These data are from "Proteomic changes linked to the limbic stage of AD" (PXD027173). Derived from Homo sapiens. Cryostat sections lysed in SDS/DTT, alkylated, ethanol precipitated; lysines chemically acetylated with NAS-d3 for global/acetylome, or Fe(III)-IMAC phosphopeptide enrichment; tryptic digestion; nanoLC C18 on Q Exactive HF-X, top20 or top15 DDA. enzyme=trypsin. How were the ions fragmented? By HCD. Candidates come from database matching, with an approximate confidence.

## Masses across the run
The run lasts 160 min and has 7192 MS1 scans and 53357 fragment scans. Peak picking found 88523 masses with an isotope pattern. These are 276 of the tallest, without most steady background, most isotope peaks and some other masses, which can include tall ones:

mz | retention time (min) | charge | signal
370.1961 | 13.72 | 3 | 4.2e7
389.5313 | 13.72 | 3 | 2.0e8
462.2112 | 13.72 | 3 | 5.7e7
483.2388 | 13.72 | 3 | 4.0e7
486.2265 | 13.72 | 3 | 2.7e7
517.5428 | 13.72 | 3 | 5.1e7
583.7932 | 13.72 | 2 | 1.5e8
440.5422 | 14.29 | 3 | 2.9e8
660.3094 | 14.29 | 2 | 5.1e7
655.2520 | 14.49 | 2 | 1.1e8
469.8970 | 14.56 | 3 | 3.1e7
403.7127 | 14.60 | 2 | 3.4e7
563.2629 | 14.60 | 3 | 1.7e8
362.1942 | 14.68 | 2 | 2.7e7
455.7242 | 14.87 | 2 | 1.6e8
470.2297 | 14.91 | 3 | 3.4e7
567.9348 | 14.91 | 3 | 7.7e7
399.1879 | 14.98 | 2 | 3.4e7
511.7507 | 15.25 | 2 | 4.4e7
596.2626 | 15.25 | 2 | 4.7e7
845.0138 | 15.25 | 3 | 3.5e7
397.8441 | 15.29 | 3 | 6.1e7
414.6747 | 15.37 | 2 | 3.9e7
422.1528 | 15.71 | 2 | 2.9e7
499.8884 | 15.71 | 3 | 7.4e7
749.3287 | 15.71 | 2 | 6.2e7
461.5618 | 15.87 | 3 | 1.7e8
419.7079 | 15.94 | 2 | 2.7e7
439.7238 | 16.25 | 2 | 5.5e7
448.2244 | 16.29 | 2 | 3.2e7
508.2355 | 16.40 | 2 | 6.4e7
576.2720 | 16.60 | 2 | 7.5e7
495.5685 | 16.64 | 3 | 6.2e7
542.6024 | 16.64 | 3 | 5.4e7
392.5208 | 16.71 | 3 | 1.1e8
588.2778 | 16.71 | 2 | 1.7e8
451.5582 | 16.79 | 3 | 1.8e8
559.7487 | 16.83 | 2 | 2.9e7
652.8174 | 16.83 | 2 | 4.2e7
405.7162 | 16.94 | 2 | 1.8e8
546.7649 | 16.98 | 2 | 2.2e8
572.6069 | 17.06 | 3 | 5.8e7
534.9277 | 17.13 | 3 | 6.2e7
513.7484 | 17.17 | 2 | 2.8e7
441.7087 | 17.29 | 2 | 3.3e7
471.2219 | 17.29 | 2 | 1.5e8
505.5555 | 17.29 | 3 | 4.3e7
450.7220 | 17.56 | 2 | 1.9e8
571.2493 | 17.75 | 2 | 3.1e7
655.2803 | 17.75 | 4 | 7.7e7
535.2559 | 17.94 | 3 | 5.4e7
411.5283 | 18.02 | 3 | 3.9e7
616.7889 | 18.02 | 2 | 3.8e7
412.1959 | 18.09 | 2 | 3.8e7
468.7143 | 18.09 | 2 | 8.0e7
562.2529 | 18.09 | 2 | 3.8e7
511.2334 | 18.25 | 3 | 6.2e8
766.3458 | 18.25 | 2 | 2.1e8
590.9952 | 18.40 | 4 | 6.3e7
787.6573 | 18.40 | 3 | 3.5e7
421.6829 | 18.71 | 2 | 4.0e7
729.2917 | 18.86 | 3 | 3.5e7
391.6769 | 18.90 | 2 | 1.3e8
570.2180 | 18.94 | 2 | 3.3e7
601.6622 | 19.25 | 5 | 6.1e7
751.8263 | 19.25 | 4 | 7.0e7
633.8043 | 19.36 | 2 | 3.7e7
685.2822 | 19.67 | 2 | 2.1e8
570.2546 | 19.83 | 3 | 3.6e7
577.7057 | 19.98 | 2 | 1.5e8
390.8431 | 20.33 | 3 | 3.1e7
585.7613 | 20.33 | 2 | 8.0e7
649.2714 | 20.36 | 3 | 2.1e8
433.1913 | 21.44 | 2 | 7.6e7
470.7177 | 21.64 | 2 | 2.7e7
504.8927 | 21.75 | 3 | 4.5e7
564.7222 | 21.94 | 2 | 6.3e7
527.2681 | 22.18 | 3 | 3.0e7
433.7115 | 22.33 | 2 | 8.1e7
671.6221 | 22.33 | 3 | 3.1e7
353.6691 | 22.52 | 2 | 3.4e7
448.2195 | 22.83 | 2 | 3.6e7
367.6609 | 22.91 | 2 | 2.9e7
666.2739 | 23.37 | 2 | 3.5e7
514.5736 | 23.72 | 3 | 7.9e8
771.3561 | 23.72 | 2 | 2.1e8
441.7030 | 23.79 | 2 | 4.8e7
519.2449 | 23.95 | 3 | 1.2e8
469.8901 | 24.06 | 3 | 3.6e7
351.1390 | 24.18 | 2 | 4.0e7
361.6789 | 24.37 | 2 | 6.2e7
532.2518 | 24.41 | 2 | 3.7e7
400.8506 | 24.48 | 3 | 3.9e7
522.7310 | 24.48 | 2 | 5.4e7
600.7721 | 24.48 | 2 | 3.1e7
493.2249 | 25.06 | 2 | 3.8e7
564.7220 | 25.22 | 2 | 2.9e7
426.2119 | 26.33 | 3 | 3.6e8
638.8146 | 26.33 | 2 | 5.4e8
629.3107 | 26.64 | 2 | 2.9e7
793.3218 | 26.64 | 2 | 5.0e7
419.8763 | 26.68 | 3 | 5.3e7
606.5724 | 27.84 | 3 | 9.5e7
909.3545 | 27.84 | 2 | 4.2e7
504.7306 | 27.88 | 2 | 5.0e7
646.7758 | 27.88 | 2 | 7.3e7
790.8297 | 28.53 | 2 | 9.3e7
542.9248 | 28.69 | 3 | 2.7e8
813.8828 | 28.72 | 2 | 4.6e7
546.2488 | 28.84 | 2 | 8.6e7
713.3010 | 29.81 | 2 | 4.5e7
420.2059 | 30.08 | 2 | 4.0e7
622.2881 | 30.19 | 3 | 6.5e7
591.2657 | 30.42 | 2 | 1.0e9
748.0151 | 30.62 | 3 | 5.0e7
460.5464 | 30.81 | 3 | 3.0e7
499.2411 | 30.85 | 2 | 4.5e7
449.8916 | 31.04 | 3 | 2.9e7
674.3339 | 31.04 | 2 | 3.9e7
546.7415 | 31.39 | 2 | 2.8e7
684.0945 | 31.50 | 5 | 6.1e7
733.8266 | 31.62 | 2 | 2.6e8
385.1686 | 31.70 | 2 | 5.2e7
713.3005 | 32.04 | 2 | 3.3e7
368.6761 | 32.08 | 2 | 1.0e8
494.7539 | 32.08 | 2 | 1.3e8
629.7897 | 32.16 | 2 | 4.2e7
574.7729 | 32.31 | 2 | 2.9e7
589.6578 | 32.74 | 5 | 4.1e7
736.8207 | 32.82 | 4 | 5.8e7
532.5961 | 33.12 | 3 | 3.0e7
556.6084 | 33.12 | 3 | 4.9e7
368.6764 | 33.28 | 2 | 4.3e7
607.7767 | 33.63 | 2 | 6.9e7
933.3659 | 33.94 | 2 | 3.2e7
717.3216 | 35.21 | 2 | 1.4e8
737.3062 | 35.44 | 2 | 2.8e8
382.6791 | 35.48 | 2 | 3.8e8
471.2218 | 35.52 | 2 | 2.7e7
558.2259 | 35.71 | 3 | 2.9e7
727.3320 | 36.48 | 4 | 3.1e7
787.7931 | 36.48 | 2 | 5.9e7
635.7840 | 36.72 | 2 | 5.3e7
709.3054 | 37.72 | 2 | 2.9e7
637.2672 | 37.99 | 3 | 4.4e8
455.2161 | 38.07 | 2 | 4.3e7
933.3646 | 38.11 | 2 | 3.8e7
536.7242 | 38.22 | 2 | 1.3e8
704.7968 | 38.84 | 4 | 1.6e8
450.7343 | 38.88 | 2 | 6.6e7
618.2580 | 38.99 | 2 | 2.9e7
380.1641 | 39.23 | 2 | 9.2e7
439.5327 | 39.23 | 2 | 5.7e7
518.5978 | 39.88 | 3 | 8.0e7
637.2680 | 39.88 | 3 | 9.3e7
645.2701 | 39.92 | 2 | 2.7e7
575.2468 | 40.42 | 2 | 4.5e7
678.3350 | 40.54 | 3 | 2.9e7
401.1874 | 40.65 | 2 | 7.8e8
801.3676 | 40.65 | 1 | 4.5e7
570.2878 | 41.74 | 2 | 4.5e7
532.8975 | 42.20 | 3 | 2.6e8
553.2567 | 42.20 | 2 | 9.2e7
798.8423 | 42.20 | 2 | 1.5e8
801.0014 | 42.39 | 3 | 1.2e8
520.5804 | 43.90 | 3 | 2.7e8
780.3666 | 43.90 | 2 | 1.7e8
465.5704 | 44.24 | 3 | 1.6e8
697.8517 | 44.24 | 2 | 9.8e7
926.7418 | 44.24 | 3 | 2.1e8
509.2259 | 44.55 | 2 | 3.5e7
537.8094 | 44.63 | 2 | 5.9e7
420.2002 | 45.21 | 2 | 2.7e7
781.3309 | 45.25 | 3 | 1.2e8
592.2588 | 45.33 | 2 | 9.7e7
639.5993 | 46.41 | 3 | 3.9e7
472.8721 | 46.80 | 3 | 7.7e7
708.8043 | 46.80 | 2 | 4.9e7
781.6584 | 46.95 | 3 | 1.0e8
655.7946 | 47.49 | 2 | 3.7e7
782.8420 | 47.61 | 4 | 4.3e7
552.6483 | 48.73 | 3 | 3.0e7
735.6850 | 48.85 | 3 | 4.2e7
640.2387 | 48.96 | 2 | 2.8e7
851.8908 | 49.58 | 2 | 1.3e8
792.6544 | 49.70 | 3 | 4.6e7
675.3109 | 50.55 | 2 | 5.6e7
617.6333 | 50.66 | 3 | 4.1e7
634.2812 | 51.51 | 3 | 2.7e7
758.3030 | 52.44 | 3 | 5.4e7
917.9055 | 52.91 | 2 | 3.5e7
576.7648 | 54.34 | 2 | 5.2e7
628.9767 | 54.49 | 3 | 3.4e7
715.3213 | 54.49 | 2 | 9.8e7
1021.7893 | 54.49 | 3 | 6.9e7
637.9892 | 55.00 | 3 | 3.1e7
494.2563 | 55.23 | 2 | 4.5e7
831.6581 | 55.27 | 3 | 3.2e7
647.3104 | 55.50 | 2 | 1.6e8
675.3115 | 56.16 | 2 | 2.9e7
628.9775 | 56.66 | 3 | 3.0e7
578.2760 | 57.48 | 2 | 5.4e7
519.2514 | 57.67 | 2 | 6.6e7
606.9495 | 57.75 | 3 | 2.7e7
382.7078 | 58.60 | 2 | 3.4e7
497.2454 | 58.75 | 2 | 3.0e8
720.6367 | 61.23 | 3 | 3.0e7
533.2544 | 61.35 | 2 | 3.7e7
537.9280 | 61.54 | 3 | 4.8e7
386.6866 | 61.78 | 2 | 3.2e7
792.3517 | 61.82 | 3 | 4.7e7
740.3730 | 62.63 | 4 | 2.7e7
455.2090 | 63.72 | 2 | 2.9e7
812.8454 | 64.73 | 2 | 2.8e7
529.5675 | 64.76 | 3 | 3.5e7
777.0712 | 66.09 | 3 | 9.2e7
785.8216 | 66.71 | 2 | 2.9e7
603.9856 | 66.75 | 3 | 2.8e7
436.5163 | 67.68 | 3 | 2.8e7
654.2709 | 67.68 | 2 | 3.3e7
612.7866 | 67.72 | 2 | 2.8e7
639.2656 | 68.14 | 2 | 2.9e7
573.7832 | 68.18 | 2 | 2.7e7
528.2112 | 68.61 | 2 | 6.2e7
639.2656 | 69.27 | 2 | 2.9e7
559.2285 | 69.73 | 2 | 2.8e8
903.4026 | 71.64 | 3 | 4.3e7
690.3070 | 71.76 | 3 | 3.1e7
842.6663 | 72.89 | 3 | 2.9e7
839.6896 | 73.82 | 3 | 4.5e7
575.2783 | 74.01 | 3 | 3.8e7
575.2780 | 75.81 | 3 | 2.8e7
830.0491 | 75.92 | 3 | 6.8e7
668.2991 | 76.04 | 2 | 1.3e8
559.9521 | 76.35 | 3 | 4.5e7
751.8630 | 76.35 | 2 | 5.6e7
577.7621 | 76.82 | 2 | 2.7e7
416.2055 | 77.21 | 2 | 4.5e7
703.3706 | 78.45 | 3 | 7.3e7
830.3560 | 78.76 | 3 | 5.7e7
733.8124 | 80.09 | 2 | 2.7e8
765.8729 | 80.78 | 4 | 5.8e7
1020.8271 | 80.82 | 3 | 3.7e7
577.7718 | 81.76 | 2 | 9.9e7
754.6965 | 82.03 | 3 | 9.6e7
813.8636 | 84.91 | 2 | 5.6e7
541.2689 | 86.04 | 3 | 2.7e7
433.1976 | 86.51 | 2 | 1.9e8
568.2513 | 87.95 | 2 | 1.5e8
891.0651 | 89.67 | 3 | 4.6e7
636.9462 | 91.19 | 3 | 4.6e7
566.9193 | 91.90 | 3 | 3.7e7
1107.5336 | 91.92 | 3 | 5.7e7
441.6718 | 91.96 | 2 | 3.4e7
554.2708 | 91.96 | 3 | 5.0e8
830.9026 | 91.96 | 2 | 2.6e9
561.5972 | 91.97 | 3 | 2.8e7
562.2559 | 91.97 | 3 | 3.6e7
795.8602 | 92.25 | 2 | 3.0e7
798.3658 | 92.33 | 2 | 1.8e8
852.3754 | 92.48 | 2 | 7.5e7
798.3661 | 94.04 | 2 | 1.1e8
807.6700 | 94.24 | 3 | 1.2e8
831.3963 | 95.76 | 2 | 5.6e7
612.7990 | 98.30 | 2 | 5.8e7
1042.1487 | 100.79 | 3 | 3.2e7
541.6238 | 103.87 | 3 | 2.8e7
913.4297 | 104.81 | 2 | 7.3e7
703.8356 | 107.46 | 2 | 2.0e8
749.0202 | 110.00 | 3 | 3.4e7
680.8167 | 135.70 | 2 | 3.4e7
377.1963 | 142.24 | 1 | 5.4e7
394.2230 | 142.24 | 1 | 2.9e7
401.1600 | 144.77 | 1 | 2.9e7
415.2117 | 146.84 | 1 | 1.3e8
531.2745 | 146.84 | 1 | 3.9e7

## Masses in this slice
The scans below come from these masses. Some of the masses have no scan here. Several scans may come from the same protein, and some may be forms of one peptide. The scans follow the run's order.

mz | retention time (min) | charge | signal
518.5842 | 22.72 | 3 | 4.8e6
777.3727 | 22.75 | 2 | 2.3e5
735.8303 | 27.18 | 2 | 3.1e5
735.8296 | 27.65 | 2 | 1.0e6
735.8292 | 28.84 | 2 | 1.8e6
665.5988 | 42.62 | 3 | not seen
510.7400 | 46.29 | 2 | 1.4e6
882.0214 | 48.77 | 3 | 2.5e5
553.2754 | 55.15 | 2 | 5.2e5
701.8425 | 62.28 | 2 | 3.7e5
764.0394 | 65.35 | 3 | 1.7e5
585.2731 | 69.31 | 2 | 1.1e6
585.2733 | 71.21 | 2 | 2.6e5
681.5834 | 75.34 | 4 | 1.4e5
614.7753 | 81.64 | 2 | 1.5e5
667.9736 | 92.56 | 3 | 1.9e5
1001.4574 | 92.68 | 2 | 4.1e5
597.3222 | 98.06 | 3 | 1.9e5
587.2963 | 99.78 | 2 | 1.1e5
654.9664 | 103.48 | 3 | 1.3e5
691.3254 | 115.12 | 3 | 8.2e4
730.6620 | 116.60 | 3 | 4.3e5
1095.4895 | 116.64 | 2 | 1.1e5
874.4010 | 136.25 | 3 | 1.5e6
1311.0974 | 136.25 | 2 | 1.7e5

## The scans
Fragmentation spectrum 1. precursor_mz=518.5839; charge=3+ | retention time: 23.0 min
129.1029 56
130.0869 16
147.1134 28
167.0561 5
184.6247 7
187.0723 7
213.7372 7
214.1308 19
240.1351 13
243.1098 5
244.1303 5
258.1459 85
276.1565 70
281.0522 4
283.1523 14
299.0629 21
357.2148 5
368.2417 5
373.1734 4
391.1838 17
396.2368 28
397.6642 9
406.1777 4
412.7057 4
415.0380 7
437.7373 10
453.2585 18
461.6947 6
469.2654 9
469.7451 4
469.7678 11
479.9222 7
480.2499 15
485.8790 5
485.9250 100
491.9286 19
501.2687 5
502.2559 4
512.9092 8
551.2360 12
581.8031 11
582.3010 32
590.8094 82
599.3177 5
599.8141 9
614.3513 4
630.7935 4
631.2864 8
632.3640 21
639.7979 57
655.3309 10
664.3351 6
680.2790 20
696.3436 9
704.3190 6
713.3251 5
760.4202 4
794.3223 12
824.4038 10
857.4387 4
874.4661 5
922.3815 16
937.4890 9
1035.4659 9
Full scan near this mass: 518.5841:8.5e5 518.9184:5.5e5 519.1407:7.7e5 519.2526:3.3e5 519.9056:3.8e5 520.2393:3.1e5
Peak labels: prec-H3PO4(3+) 485.93, y2-H2O 258.15, b11-H3PO4(2+) 590.81, y2 276.16, b11(2+) 639.80, y1-H2O 129.10, b6-H3PO4 582.30, y1 147.11, b4-H3PO4 396.24, y5 632.36, b6 680.28, b2 214.13, b5-H3PO4 453.26, y3 391.18, y1-NH3 130.09, b8 922.38, b3-H3PO4 283.15, b5 551.24, b7 794.32, b8-H3PO4 824.40, b12-H3PO4(2+) 655.33, y7(2+) 437.74, b9 1035.47, b7(2+) 397.66, b9-H3PO4 937.49, b7-H3PO4 696.34, prec-NH3(3+) 512.91, b11-NH3(2+) 631.29, int GE 187.07, b8(2+) 461.69, b12(2+) 704.32, int KD 244.13, int IKD 357.21, y4-H2O 501.27, int NQ 243.11, y7 874.47, y5-H2O 614.35, y6 760.42, y3-H2O 373.17, y7-NH3 857.44, y8(2+) 502.26, b11-H2O(2+) 630.79, b8-H3PO4(2+) 412.71
Top candidate: RGS(ph)IGENQIKDEK
Assignment confidence: 99%

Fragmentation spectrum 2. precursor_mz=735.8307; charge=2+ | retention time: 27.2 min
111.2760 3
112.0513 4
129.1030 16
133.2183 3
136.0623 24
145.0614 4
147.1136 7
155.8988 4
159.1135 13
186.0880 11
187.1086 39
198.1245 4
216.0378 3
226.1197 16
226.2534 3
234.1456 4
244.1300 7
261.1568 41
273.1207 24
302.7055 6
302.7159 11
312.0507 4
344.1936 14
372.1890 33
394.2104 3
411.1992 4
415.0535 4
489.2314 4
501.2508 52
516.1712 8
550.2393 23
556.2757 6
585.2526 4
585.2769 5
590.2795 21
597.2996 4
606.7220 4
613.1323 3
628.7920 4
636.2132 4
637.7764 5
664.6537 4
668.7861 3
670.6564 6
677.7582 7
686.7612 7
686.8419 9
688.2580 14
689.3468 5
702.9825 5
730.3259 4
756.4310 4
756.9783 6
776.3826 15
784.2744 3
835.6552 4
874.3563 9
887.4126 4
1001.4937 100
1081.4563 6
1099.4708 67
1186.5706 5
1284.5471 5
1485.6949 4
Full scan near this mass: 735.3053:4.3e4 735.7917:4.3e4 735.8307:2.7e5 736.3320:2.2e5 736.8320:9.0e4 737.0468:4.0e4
Peak labels: y10-H3PO4 1001.49, y10 1099.47, y10-H3PO4(2+) 501.25, b2 187.11, b4 372.19, int SGQ 273.12, y10(2+) 550.24, y6-H3PO4 590.28, y1-H2O 129.10, b3-H2O 226.12, y8-H3PO4 776.38, y6 688.26, a4 344.19, a2 159.11, int GQ 186.09, prec-H3PO4(2+) 686.84, y8 874.36, y4 516.17, y1 147.11, b3 244.13, y10-H2O 1081.46, y7-H3PO4 689.35, y12-H3PO4 1186.57, y12 1284.55, y5-H3PO4 489.23, int SG 145.06, int GQPQ 411.20, b6 597.30
Top candidate: VSGQPQSVTASS(ph)DK
Assignment confidence: 50%
Alternative assignments: VSGQPQSVTAS(ph)SDK (confidence 45%)

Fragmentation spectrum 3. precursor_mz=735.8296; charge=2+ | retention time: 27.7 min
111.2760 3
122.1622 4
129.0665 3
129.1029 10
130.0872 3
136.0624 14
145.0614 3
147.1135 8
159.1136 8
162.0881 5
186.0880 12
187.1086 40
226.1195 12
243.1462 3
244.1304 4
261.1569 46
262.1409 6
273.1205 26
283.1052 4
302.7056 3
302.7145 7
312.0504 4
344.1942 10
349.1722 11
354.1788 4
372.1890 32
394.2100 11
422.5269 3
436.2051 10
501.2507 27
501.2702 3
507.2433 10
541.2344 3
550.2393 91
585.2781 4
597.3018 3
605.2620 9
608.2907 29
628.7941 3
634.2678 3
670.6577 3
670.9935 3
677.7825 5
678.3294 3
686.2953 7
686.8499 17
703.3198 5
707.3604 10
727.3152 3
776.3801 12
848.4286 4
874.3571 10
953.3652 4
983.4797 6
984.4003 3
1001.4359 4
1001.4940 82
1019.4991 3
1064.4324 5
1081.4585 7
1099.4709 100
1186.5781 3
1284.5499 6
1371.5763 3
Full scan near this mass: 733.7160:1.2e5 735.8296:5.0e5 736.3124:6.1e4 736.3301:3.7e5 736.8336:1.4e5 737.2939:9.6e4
Peak labels: y10 1099.47, y10(2+) 550.24, y10-H3PO4 1001.49, b2 187.11, b4 372.19, y6 608.29, y10-H3PO4(2+) 501.25, int SGQ 273.12, int GQ 186.09, b3-H2O 226.12, y8-H3PO4 776.38, y3 349.17, y8 874.36, y1-H2O 129.10, y5 507.24, a4 344.19, y4 436.21, y7 707.36, y11-H2O(2+) 605.26, a2 159.11, y1 147.11, y13(2+) 686.30, y10-H2O 1081.46, y2 262.14, y12 1284.55, y13-NH3(2+) 677.78, b3 244.13, int QPQ 354.18, y1-NH3 130.09, int SG 145.06, y12-NH3(2+) 634.27, y13 1371.58, prec-NH3(2+) 727.32, y12-H3PO4 1186.58, b6 597.30, y9-H2O 984.40, y10-H2O(2+) 541.23
Top candidate: VSGQPQS(ph)VTASSDK
Assignment confidence: 99%

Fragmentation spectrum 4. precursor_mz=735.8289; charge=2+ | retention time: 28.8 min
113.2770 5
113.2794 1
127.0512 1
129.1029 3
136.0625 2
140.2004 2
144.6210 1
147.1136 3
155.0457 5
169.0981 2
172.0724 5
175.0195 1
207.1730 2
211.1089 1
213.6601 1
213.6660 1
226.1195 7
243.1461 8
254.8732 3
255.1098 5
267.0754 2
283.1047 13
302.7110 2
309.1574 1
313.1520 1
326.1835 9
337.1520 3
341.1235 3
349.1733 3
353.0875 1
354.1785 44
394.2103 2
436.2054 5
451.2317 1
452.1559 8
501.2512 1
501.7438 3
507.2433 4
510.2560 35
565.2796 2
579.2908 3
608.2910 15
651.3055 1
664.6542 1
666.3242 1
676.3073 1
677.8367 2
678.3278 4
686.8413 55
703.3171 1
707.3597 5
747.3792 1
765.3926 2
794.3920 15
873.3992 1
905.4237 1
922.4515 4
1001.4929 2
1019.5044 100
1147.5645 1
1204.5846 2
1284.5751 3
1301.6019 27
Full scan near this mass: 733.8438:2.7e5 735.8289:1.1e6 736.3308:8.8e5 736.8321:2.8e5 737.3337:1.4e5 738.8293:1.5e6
Same precursor as scan 3. A modification may sit on another residue here, which would move the fragments between the two sites. Shared peaks include that scan's y1, y3, y4, y5, y6 and y7.
Peak labels: y10 1019.50, prec-H3PO4(2+) 686.84, int QPQ 354.18, y10(2+) 510.26, y6 608.29, y8 794.39, b4 452.16, b3-H3PO4 226.12, y4 436.21, y7 707.36, y5 507.24, y9 922.45, b6-H3PO4 579.29, y1-H2O 129.10, y10-NH3(2+) 501.74, y3 349.17, y1 147.11, b8-H3PO4 765.39, y10-H2O 1001.49, y11-H2O(2+) 565.28, y12 1204.58, b2 267.08, b2-H3PO4 169.10, y10-H2O(2+) 501.25, y9-NH3 905.42, int PQS 313.15, b7-H3PO4 666.32, int S(ph)GQ 353.09, y11 1147.56, b5-H3PO4 451.23
Top candidate: VS(ph)GQPQSVTASSDK
Assignment confidence: 99%

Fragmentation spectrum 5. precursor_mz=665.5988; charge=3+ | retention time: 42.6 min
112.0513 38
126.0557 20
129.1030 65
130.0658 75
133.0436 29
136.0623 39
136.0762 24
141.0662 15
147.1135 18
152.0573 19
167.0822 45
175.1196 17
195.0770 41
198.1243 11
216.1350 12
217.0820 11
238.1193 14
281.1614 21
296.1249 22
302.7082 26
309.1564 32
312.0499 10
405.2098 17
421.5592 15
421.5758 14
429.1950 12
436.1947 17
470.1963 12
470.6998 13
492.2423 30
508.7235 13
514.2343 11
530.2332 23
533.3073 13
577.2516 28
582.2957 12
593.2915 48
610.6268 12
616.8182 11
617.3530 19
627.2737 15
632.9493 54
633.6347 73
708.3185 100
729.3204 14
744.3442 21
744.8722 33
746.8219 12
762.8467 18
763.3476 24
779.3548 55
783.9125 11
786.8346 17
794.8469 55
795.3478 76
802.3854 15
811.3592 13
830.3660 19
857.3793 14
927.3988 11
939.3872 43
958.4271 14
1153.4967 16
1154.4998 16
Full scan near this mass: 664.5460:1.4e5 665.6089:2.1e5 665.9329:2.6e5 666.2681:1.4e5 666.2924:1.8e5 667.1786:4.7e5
Peak labels: y6 708.32, y7 779.35, y5 593.29, y8 939.39, y4 492.24, Imm-C(cam) 133.04, y3 405.21, y1 175.12, b8-H3PO4 857.38, b9-H3PO4 958.43, y8(2+) iso1 470.70, b8-H3PO4(2+) 429.20, y8(2+) 470.20, b2 216.14, b2-H2O 198.12
Top candidate: KSPSSDS(ph)WTC(cam)ADTSTER
Assignment confidence: 35%
Alternative assignments: KSPSS(ph)DSWTC(cam)ADTSTER (confidence 25%); KSPS(ph)SDSWTC(cam)ADTSTER (confidence 25%); KS(ph)PSSDSWTC(cam)ADTSTER (confidence 10%)

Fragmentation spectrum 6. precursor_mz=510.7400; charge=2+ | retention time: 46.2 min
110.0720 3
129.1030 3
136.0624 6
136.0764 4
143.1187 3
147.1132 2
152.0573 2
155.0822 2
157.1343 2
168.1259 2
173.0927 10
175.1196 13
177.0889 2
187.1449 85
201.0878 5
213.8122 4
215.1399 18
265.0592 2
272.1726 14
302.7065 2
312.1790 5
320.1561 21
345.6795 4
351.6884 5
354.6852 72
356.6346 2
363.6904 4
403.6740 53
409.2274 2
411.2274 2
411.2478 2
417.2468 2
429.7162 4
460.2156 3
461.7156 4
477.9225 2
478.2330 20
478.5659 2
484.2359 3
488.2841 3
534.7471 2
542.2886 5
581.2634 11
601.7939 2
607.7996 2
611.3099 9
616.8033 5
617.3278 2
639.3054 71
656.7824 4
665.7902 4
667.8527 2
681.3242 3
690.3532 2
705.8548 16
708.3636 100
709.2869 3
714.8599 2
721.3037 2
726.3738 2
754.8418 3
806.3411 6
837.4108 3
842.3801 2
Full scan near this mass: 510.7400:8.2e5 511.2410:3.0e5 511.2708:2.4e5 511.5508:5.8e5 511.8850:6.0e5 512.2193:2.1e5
Peak labels: y6-H3PO4 708.36, a2 187.14, y6-H3PO4(2+) 354.69, y6(2+) 403.67, b2 215.14, y1 175.12, y5-H3PO4 611.31, y6 806.34, y2 312.18, y4 542.29, y7(2+) 460.22, Imm-H 110.07, y3 411.25, int PS(ph) 265.06, y7-H3PO4(2+) 411.23
Top candidate: TLPS(ph)MVHR
Assignment confidence: 99%

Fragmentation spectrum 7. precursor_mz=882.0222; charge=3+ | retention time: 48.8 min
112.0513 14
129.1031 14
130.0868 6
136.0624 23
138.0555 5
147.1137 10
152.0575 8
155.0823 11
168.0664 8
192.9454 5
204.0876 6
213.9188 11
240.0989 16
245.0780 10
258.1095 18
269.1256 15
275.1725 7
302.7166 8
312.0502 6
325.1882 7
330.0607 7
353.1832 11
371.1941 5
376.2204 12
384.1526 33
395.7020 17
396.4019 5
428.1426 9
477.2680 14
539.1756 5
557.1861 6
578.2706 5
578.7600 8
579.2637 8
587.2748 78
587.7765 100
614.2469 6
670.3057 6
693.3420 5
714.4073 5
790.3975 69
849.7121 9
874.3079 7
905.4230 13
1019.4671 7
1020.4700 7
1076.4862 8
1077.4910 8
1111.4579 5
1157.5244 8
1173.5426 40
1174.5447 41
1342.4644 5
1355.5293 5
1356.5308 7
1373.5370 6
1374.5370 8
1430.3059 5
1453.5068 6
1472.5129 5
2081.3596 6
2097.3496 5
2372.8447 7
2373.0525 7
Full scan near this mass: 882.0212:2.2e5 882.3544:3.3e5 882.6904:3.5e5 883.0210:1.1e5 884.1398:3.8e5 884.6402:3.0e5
Peak labels: y11(2+) iso1 587.78, y11(2+) 587.27, y7 790.40, y11 iso1 1174.54, y11 1173.54, int PGND 384.15, b2 258.11, y7(2+) 395.70, b2-H2O 240.10, int PGN 269.13, y1-H2O 129.10, y4 477.27, y8 905.42, y3 376.22, b3-H2O 353.18, int PG 155.08, y1 147.11, int ED 245.08, y10 iso1 1077.49, y11-NH3(2+) iso1 579.26, b13-H3PO4 iso1 1374.54, y11-NH3(2+) 578.76, y10 1076.49, y2 275.17, y9 iso1 1020.47, y9 1019.47, y1-NH3 130.09, b13-H3PO4 1373.54, b6-H3PO4 670.31, b13-H2O 1453.51, b3 371.19, b12 1342.46, y11-H2O(2+) 578.27, y6 693.34
Top candidate: EQLS(ph)ETEGSGEDEPGNDPSETTQK
Assignment confidence: 95%

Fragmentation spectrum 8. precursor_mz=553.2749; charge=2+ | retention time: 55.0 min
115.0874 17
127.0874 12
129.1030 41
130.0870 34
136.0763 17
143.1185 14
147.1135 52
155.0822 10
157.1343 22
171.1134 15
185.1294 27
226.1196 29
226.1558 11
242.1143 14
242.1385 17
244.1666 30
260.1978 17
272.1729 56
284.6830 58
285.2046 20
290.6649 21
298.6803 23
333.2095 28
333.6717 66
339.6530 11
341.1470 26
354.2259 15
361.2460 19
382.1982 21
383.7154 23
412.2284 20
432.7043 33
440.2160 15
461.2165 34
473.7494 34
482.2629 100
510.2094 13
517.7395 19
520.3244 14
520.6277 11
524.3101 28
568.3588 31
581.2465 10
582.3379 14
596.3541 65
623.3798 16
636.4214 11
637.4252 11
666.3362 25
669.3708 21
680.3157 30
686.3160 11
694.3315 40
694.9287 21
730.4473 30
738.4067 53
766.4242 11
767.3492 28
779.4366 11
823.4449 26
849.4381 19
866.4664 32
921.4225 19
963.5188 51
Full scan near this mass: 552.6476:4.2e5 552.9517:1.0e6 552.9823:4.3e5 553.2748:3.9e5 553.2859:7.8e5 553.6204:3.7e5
Peak labels: y2 272.17, y9(2+) 461.22, y8(2+) 432.70, y6 680.32, int AGP 226.12, y7 767.35, b2 185.13, y9-H3PO4 823.44, y8-H3PO4(2+) 383.72, a2 157.13, y7-H3PO4 669.37, y4-H3PO4 412.23, y9 921.42, y6-H3PO4 582.34, int GPS 242.11, y4 510.21, y8-H3PO4 766.42
Top candidate: LAGPSGLAS(ph)PR
Assignment confidence: 99%

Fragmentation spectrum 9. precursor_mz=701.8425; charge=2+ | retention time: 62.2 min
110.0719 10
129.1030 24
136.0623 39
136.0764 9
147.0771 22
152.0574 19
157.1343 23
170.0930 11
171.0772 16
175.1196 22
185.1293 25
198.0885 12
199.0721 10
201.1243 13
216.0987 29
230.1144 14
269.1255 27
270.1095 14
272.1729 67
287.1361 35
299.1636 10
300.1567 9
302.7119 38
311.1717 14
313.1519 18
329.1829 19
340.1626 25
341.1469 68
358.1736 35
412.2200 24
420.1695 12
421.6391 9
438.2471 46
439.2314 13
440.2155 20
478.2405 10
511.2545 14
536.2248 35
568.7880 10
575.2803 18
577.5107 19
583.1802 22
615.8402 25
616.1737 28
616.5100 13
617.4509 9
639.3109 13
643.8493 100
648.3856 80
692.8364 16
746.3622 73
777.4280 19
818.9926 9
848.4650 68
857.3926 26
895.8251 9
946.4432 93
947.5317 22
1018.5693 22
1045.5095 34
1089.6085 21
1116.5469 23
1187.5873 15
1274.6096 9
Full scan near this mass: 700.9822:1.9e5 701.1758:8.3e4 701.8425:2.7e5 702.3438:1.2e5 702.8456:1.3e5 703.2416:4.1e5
Peak labels: y8 946.44, y6-H3PO4 648.39, y6 746.36, y8-H3PO4 848.47, b4-NH3 341.15, y2 272.17, y4-H3PO4 438.25, b3 287.14, b4 358.17, y4 536.22, y9 1045.51, b2 216.10, b3-H2O 269.13, y7-H2O 857.39, b4-H2O 340.16, y10 1116.55, y10-H3PO4 1018.57, y9-H3PO4 947.53, y1 175.12, y11-H3PO4 1089.61, b5-NH3 440.22, int SAAV 329.18, y7-H3PO4 777.43, prec-H2O(2+) 692.84, y11 1187.59, int SAA 230.11, b3-NH3 270.11, b6-NH3 511.25, b7-H2O 639.31, b5-H2O 439.23, b2-H2O 198.09, b2-NH3 199.07, int VAE 300.16, y12 1274.61
Top candidate: QSAAVAEPLPS(ph)PR
Assignment confidence: 99%

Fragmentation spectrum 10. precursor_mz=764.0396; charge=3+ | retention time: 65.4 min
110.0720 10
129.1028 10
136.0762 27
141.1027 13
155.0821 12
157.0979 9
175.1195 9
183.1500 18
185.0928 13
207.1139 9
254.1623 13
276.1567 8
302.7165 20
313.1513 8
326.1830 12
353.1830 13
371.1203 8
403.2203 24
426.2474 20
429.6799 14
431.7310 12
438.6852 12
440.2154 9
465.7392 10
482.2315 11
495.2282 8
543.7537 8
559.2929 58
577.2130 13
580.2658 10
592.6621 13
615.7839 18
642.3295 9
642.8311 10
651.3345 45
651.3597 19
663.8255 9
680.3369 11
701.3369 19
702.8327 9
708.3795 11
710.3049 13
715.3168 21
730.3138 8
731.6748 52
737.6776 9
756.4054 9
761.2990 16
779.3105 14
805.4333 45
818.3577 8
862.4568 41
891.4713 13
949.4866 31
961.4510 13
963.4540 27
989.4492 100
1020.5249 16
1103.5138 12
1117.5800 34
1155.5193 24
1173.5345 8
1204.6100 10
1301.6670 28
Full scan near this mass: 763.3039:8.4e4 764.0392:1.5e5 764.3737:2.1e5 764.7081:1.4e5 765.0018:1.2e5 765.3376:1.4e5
Peak labels: b9 989.45, y13(2+) 559.29, y15(2+) 651.33, y9 805.43, y10 862.46, y13 1117.58, y11 949.49, y15 1301.67, y9(2+) 403.22, b11-H2O 1155.52, y4 426.25, y7 651.36, b7-H2O 761.30, y12 1020.52, b8-H2O(2+) 429.68, b7 779.31, b9-H3PO4 891.47, int PS 185.09, y2-H2O 254.16, b5-H2O 577.21, int PSPA 353.18, a9 961.45, b8(2+) 438.69, y7(2+) 326.18, int GP 155.08, y10(2+) 431.73, y8 708.38, y15-H2O(2+) iso1 642.83, y14 1204.61, y15-H2O(2+) 642.33, y1 175.12, int PSPAS 440.22, int PS-CO 157.10, y17(2+) 756.41, b9(2+) 495.23, int PASG 313.15, b10(2+) 543.75, b11 1173.53
Top candidate: SRS(ph)PSPSPLPSPASGPGPGAPGPR
Assignment confidence: 65%
Alternative assignments: SRSPS(ph)PSPLPSPASGPGPGAPGPR (confidence 25%)

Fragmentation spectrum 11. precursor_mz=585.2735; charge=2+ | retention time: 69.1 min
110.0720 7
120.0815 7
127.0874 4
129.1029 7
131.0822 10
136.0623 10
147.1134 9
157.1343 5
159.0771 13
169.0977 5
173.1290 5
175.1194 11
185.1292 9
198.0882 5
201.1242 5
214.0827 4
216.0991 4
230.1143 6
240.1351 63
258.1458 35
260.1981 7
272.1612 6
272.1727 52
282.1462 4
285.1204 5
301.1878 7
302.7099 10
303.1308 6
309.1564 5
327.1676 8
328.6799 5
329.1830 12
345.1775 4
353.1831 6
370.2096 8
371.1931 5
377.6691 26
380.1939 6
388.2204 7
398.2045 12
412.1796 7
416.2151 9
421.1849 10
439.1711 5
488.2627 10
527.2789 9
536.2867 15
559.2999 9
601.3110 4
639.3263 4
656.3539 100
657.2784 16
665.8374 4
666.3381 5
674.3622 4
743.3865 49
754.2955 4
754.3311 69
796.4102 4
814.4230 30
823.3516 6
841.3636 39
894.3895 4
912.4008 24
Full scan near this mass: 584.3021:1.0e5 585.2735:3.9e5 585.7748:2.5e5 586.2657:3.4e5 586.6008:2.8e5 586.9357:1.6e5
Peak labels: y6-H3PO4 656.35, y6 754.33, b3-H2O 240.14, y2 272.17, y7-H3PO4 743.39, y7 841.36, b3 258.15, y8-H3PO4 814.42, y6(2+) 377.67, y8 912.40, y5 657.28, prec-H3PO4(2+) 536.29, int AS 159.08, b5-H2O 398.20, b4 329.18, y1 175.12, int AS-CO 131.08, y7(2+) 421.18, y4-H3PO4 488.26, y5-H3PO4 559.30, b5 416.22, int LA 185.13, int ASPA 327.17, a5 388.22, Imm-F 120.08, a4 301.19, y7-H2O(2+) 412.18, y7-H2O 823.35, int SLA 272.16, int SL-CO 173.13, int SL 201.12, y6-H3PO4(2+) 328.68, y3 439.17, int LA-CO 157.13, int PA 169.10, y8-H2O 894.39
Top candidate: GSLASPAFS(ph)PR
Assignment confidence: 99%

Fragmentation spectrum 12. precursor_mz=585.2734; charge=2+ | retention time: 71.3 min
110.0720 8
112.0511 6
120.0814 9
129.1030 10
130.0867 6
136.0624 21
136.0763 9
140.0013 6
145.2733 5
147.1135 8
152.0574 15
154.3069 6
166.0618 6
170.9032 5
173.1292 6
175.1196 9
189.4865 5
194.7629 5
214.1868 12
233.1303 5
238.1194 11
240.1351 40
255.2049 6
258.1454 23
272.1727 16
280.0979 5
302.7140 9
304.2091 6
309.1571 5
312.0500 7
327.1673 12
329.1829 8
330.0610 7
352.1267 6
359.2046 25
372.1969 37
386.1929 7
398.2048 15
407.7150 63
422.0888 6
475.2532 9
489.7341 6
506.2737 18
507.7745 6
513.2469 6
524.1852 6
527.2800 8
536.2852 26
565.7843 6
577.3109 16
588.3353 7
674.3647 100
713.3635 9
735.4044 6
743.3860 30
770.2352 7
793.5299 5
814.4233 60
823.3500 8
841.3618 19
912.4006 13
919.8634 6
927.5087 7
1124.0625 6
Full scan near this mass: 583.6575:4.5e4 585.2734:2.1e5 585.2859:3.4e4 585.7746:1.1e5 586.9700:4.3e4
The same precursor as scan 11, but 2 min later. A modification may sit on another residue here, which would move the fragments between the two sites. Recurring here: scan 11's b3, b4, y1, y2, y7 and y8.
Peak labels: y6 674.36, y8-H3PO4(2+) 407.72, y8-H3PO4 814.42, b3-H2O 240.14, y7-H3PO4(2+) 372.20, y7-H3PO4 743.39, prec-H3PO4(2+) 536.29, y3 359.20, b3 258.15, y7 841.36, y4 506.27, y5 577.31, y2 272.17, b5-H3PO4 398.20, y8 912.40, y1 175.12, b8-H3PO4 713.36, Imm-F 120.08, b4 329.18, y7-H2O 823.35, y9-H3PO4 927.51, y10-H3PO4(2+) 507.77, y9(2+) 513.25, int LAS(ph) 352.13
Top candidate: GSLAS(ph)PAFSPR
Assignment confidence: 99%

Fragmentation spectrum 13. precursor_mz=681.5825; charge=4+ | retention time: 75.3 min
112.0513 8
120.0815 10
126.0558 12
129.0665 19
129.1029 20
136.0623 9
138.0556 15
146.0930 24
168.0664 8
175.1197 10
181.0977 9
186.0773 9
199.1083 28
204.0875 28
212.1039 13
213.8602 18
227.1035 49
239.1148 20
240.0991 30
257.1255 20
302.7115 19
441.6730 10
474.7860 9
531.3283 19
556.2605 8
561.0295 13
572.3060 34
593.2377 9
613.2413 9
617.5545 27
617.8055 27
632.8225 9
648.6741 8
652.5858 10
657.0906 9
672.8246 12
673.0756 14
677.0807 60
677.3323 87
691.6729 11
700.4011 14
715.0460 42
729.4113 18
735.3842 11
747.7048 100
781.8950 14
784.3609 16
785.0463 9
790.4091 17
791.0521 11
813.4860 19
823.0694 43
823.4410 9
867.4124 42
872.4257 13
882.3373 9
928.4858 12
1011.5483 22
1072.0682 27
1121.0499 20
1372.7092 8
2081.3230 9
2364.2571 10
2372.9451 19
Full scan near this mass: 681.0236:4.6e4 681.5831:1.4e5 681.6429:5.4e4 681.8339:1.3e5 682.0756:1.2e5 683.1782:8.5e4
Peak labels: y20(3+) 747.70, prec-NH3(4+) 677.33, prec-H2O(4+) 677.08, int PE 227.10, y22(3+) 823.07, y5 572.31, b2-NH3 240.10, int PE-CO 199.11, y22(4+) iso1 617.81, y22(4+) 617.55, y20-H3PO4(2+) 1072.07, b2-H2O 239.11, y1-H2O 129.10, b2 257.13, y20(2+) 1121.05, y7 813.49, y6 700.40, y15(2+) 872.43, y18(3+) 691.67, prec-H3PO4(4+) 657.09, y15-H3PO4(2+) 823.44
Top candidate: QQPEPASELGHS(ph)LNENVLKPAQEK
Assignment confidence: 90%

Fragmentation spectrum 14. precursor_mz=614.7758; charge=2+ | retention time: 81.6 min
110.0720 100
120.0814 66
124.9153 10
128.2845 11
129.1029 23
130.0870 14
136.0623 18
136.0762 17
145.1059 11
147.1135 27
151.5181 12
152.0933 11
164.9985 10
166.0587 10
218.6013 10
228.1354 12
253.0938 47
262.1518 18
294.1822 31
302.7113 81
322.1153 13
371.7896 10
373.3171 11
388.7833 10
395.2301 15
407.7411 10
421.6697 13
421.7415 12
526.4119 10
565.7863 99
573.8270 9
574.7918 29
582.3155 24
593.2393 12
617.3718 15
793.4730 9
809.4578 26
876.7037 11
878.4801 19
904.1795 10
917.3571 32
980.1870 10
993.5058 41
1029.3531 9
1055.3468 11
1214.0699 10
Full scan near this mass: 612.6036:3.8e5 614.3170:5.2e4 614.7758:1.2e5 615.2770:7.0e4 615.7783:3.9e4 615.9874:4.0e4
Peak labels: Imm-H 110.07, prec-H3PO4(2+) 565.79, Imm-F 120.08, b2 253.09, y9-H3PO4 993.51, b8-H2O 917.36, y2 294.18, y1 147.11, y7 809.46, y1-H2O 129.10, y8-H3PO4 878.48, y3 395.23, y1-NH3 130.09, b3-H3PO4 322.12
Top candidate: HDS(ph)GPLFTFK
Assignment confidence: 99%

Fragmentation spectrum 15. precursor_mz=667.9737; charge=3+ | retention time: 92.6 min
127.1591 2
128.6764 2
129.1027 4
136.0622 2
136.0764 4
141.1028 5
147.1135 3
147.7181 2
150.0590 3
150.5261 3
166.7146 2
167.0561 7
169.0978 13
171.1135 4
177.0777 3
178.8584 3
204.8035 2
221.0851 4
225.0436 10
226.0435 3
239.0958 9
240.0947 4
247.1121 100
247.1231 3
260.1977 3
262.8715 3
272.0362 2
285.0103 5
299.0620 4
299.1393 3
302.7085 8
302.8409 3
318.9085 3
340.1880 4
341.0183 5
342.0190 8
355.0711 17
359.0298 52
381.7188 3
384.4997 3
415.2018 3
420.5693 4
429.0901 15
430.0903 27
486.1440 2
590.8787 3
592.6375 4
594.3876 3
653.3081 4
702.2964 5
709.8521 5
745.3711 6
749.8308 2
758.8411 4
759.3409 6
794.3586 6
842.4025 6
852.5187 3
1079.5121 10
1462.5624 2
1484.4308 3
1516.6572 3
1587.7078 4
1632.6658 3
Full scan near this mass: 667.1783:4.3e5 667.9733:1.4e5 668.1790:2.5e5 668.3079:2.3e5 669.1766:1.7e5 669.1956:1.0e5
Peak labels: y2 247.11, b11-H3PO4 1079.51, b15-H3PO4(2+) 745.37, b15(2+) 794.36, b14(2+) iso1 759.34, b8 842.40, b14-H3PO4(2+) 709.85, b13(2+) 702.30, b14(2+) 758.84, b15 1587.71, int PEL 340.19, b2 171.11, b13-H3PO4(2+) 653.31, y1 150.06, y4 415.20, b14-H2O(2+) 749.83
Top candidate: LGGAEEERPGT(ph)PELAPAPM
Assignment confidence: 90%

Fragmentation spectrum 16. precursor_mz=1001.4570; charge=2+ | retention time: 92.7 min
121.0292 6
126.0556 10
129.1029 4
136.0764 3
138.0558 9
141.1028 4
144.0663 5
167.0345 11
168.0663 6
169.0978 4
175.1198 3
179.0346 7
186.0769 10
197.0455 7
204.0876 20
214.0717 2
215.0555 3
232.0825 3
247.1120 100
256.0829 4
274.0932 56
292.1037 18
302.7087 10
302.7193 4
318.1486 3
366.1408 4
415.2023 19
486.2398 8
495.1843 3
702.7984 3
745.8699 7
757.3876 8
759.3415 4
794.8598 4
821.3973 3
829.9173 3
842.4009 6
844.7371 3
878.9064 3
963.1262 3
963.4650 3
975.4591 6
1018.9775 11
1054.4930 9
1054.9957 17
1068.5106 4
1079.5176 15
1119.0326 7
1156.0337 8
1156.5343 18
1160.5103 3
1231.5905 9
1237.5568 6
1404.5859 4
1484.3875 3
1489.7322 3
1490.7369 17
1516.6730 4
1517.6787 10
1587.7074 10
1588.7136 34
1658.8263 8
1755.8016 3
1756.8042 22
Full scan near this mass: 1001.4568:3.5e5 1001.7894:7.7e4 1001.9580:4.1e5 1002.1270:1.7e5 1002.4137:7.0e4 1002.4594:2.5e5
The same neutral mass as scan 15, in a different charge state and at about the same time. The peaks in common include that scan's b8, b15, y2 and y4.
Peak labels: y2 247.11, y4 415.20, b11-H3PO4 1079.52, b15 1587.71, y5 486.24, b8 842.40, b14 1516.67, b17 1755.80, y11 1160.51, b15-H3PO4 1489.73, y3 318.15
Top candidate: LGGAEEERPGT(ph)PELAPAPM
Assignment confidence: 90%

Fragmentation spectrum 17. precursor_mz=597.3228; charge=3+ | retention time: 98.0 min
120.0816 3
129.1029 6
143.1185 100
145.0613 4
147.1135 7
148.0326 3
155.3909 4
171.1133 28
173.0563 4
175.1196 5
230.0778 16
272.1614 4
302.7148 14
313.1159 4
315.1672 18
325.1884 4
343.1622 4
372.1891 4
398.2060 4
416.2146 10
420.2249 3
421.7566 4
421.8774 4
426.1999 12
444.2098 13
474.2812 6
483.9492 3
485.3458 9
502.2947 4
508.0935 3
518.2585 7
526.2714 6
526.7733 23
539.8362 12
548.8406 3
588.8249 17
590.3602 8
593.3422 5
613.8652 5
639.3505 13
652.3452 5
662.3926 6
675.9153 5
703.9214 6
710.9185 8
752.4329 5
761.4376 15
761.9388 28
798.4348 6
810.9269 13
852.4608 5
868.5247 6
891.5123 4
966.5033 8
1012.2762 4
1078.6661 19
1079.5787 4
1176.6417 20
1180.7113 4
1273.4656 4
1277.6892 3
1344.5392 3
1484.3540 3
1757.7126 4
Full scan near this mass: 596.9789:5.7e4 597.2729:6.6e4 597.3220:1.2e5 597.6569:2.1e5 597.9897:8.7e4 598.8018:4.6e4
Peak labels: a2 143.12, b2 171.11, y10 1176.64, y10-H3PO4 1078.67, a4 315.17, y10(2+) 588.82, int N(deam)GG 230.08, y15-H3PO4(2+) 761.44, y11(2+) 639.35, y10-H3PO4(2+) 539.84, y4 485.35, y11-H3PO4(2+) 590.36, y8 966.50, y1 147.11, y1-H2O 129.10, y8-H3PO4 868.52, y14-H3PO4(2+) 703.92, y5 652.35, y7 852.46, int PLN 325.19, int GIT 272.16, int N(deam)G 173.06, b4 343.16, int N(deam)G-CO 145.06, y11 1277.69
Top candidate: GLN(deam)GGITPLNSIS(ph)PLKK
Assignment confidence: 90%

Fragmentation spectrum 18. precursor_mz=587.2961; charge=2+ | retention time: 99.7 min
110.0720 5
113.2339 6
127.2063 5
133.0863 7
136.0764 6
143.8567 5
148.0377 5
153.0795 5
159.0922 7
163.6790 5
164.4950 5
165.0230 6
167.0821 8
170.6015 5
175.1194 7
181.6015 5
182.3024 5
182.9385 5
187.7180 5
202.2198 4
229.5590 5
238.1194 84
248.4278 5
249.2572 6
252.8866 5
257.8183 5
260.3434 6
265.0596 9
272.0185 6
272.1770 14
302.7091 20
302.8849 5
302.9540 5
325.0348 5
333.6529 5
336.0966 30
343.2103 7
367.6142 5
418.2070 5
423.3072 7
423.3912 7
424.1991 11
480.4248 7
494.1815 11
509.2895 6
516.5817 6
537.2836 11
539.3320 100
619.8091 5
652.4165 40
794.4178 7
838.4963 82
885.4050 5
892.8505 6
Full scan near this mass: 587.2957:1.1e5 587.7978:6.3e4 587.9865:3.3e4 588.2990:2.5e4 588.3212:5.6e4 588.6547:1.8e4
Peak labels: y5 539.33, b3-H3PO4 238.12, y7 838.50, y6 652.42, b3 336.10, b5-H3PO4 537.28, b4-H3PO4 424.20, b2 265.06, b2-H3PO4 167.08, Imm-W 159.09, y1 175.12, y3 343.21
Top candidate: S(ph)PAWIPVPAR
Assignment confidence: 99%

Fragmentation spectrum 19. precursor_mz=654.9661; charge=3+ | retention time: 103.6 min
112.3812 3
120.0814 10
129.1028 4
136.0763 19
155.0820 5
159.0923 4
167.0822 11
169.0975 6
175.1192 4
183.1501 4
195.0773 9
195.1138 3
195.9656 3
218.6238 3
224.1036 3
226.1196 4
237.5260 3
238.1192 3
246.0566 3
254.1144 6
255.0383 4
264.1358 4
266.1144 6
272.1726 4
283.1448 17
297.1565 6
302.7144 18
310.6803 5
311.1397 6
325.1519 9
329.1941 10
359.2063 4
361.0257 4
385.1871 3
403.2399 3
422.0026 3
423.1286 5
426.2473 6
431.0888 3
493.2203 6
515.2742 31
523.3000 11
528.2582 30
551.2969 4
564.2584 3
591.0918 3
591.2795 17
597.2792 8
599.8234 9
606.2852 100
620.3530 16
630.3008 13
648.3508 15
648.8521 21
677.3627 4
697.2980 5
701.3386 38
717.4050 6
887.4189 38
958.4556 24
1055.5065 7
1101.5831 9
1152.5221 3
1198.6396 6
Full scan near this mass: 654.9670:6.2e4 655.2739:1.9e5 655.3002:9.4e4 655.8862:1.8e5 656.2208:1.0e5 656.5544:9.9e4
Peak labels: y13-H3PO4(2+) iso1 648.85, Imm-Y 136.08, a2 283.14, y11-H2O(2+) 591.28, y6 620.35, y13-H3PO4(2+) 648.35, y5 523.30, Imm-F 120.08, y3 329.19, y12-H3PO4(2+) 599.82, y11-H3PO4 1101.58, b2 311.14, y7 717.41, y12-H3PO4 1198.64, y4 426.25, y6(2+) 310.68, y7(2+) 359.21, y1 175.12, y11-H3PO4(2+) 551.30
Top candidate: YFDSGPPPAFS(ph)PPPPPGR
Assignment confidence: 95%

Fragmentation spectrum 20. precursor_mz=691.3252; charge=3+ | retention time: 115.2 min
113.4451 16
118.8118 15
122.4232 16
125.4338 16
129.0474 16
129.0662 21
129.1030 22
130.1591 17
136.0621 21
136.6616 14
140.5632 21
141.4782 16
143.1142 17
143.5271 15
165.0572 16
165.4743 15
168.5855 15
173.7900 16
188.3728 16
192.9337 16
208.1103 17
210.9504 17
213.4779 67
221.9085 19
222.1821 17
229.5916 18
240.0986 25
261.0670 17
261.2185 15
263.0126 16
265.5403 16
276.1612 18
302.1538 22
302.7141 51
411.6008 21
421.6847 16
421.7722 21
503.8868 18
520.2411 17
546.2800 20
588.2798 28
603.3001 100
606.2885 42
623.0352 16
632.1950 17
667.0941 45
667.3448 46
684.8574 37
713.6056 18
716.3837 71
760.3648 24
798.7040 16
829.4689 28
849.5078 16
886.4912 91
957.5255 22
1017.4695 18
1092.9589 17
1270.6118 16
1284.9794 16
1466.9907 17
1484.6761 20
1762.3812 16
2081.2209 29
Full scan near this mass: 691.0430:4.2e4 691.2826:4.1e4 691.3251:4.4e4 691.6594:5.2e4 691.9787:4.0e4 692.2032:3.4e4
Peak labels: y5 603.30, y8 886.49, y6 716.38, b6-H3PO4 606.29, y13(2+) 684.86, y7 829.47, b2 240.10, b8-H3PO4 760.36, y5(2+) 302.15, y9 957.53, y1-H2O 129.10, b10-H3PO4 1017.47, b5-NH3 520.24
Top candidate: (pyro)-QQLSPS(ph)PGQEAGILPETEK
Assignment confidence: 55%
Alternative assignments: (pyro)-QQLS(ph)PSPGQEAGILPETEK (confidence 35%)

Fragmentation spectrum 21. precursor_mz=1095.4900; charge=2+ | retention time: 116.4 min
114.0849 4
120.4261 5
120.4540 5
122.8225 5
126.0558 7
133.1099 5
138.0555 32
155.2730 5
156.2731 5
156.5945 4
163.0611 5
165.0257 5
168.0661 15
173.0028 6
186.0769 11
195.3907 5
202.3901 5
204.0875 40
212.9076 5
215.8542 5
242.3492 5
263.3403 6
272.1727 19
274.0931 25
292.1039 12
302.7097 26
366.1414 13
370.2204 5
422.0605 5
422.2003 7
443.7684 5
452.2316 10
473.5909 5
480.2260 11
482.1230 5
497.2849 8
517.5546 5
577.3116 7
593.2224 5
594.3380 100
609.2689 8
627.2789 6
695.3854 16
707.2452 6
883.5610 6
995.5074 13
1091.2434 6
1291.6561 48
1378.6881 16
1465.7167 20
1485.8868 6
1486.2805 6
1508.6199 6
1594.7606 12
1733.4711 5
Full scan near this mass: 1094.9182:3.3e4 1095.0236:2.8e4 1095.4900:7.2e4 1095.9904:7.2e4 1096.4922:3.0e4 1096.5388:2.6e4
Peak labels: y5 594.34, y11 1291.66, y13 1465.72, y2 272.17, y6 695.39, y12 1378.69, y8 995.51, y14 1594.76, y4 497.28, y5-NH3 577.31, b5-H3PO4 627.28, b5-H2O 707.25
Top candidate: EWS(ph)LESSPAQNWTPPQPR
Assignment confidence: 99%

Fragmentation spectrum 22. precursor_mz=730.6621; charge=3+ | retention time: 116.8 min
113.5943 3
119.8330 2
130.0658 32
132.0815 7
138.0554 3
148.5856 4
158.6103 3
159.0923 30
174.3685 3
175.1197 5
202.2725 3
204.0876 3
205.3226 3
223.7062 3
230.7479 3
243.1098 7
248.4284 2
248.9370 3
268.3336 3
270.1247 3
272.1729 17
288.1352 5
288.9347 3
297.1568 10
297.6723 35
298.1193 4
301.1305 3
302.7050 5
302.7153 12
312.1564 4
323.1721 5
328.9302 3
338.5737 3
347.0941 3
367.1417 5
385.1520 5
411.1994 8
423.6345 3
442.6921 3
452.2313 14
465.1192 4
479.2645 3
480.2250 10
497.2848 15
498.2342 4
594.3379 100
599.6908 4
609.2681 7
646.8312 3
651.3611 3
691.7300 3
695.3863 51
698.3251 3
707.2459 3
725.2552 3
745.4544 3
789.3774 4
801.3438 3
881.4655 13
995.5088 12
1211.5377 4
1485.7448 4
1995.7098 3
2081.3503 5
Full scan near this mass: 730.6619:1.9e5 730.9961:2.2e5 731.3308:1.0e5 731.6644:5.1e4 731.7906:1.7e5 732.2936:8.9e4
Same neutral mass as scan 21, in a different charge state and at about the same time. The peaks in common include scan 21's y2, y4, y5, y6 and y8.
Peak labels: y5 594.34, y6 695.39, y5(2+) 297.67, Imm-W 159.09, y2 272.17, y4 497.28, y7 881.47, y8 995.51, int PAQ 297.16, int PAQN 411.20, int QN 243.11, int PPQ 323.17, a2 288.14, y1 175.12, b3-H3PO4 385.15, b3-H2O 465.12, b4-H3PO4 498.23, y14-NH3(2+) 789.38, b11-H3PO4 1211.54, b2-H2O 298.12, b5-H2O 707.25, int PAQNWT 698.33, b7-H3PO4 801.34, int NW 301.13, b5 725.26
Top candidate: EWS(ph)LESSPAQNWTPPQPR
Assignment confidence: 99%

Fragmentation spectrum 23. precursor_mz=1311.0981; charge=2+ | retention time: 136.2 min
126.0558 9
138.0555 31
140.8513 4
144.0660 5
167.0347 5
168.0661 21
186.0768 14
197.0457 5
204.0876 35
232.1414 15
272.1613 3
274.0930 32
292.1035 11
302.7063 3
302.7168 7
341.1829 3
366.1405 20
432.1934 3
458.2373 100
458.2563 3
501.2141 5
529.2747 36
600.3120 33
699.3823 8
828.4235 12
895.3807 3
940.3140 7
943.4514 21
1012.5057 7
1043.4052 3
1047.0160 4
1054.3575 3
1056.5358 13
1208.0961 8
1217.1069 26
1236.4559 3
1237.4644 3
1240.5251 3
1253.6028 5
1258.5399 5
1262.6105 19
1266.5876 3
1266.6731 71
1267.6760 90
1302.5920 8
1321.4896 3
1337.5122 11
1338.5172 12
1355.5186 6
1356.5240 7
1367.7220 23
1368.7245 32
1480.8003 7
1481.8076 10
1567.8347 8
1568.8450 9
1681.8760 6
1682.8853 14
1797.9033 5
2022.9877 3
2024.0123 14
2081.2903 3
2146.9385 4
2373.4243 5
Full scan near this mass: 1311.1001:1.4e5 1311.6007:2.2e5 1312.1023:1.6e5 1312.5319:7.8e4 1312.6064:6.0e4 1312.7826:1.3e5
Peak labels: y4 458.24, y12 iso1 1267.68, y12 1266.67, y5 529.27, y6 600.31, y13 iso1 1368.72, y13 1367.72, y9 943.45, y2 232.14, y10 1056.54, y8 828.42, b12-H2O iso1 1338.52, b12-H2O 1337.51, y14 iso1 1481.81, y15 iso1 1568.85, y7 699.38, y15 1567.83, prec-NH3(2+) 1302.59, b12 iso1 1356.52, y14 1480.80, b8 940.31, y16 1681.88, b12 1355.52, b5-H3PO4 501.21, b20-NH3 2146.94, b3 272.16, b11-H2O iso1 1237.46, b11-H2O 1236.46, y19 2022.99, b9 1054.36, b10-H3PO4 1043.41, b4 432.19
Top candidate: TGLC(cam)S(ph)PEDNSLTPLLDEVAAPEGR
Assignment confidence: 99%

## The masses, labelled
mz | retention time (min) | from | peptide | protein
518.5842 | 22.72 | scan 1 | RGS(ph)IGENQIKDEK | CALD1
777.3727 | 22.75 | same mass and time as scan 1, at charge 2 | RGS(ph)IGENQIKDEK | CALD1
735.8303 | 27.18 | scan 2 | VSGQPQSVTASS(ph)DK (site uncertain) | ARFGAP1
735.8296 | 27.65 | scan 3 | VSGQPQS(ph)VTASSDK | ARFGAP1
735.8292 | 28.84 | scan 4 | VS(ph)GQPQSVTASSDK | ARFGAP1
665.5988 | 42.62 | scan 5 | KSPSSDS(ph)WTC(cam)ADTSTER (site uncertain) | ARFGAP1
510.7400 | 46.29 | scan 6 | TLPS(ph)MVHR | ARFGAP1
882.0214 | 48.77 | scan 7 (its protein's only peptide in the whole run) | EQLS(ph)ETEGSGEDEPGNDPSETTQK | USP4 (rests on one peptide)
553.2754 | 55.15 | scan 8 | LAGPSGLAS(ph)PR | SHANK3
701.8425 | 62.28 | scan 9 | QSAAVAEPLPS(ph)PR | SHANK3
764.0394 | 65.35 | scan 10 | SRS(ph)PSPSPLPSPASGPGPGAPGPR (site uncertain) | SHANK3
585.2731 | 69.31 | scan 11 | GSLASPAFS(ph)PR | SHANK3
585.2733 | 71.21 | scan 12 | GSLAS(ph)PAFSPR | SHANK3
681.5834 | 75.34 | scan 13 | QQPEPASELGHS(ph)LNENVLKPAQEK | a variant or close relative of ARFGAP1
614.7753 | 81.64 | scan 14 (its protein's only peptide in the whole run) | HDS(ph)GPLFTFK | ADRA1B (rests on one peptide)
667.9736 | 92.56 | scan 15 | LGGAEEERPGT(ph)PELAPAPM | SHANK3
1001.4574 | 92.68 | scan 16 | LGGAEEERPGT(ph)PELAPAPM | SHANK3
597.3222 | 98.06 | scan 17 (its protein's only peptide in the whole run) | GLN(deam)GGITPLNSIS(ph)PLKK | CPEB4 (rests on one peptide)
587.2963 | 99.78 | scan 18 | S(ph)PAWIPVPAR | SHANK3
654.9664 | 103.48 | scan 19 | YFDSGPPPAFS(ph)PPPPPGR | SHANK3
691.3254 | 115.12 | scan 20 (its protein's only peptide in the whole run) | (pyro)-QQLSPS(ph)PGQEAGILPETEK (site uncertain) | CPEB4 (rests on one peptide)
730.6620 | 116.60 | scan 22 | EWS(ph)LESSPAQNWTPPQPR | ARFGAP1
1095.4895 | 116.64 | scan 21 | EWS(ph)LESSPAQNWTPPQPR | ARFGAP1
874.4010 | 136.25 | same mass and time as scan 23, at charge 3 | TGLC(cam)S(ph)PEDNSLTPLLDEVAAPEGR | FAM171A2
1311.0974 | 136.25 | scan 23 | TGLC(cam)S(ph)PEDNSLTPLLDEVAAPEGR | FAM171A2

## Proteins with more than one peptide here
- Scans 2, 3, 4, 5, 6, 13, 21 and 22: 5 peptides of ADP-ribosylation factor GTPase-activating protein 1 (ARFGAP1, Q8N6T3) or of its close relatives.
- Scans 8, 9, 10, 11, 12, 15, 16, 18 and 19: 7 peptides of SH3 and multiple ankyrin repeat domains protein 3 (SHANK3, Q9BYB0). These scans cover residues 433-443, 904-921, 1229-1249, 1299-1330 and 1709-1732 of its 1806 residues.
- Scans 17 and 20: 2 peptides of Cytoplasmic polyadenylation element-binding protein 4 (CPEB4, Q17RY0). These scans cover residues 94-112 and 320-336 of its 729 residues.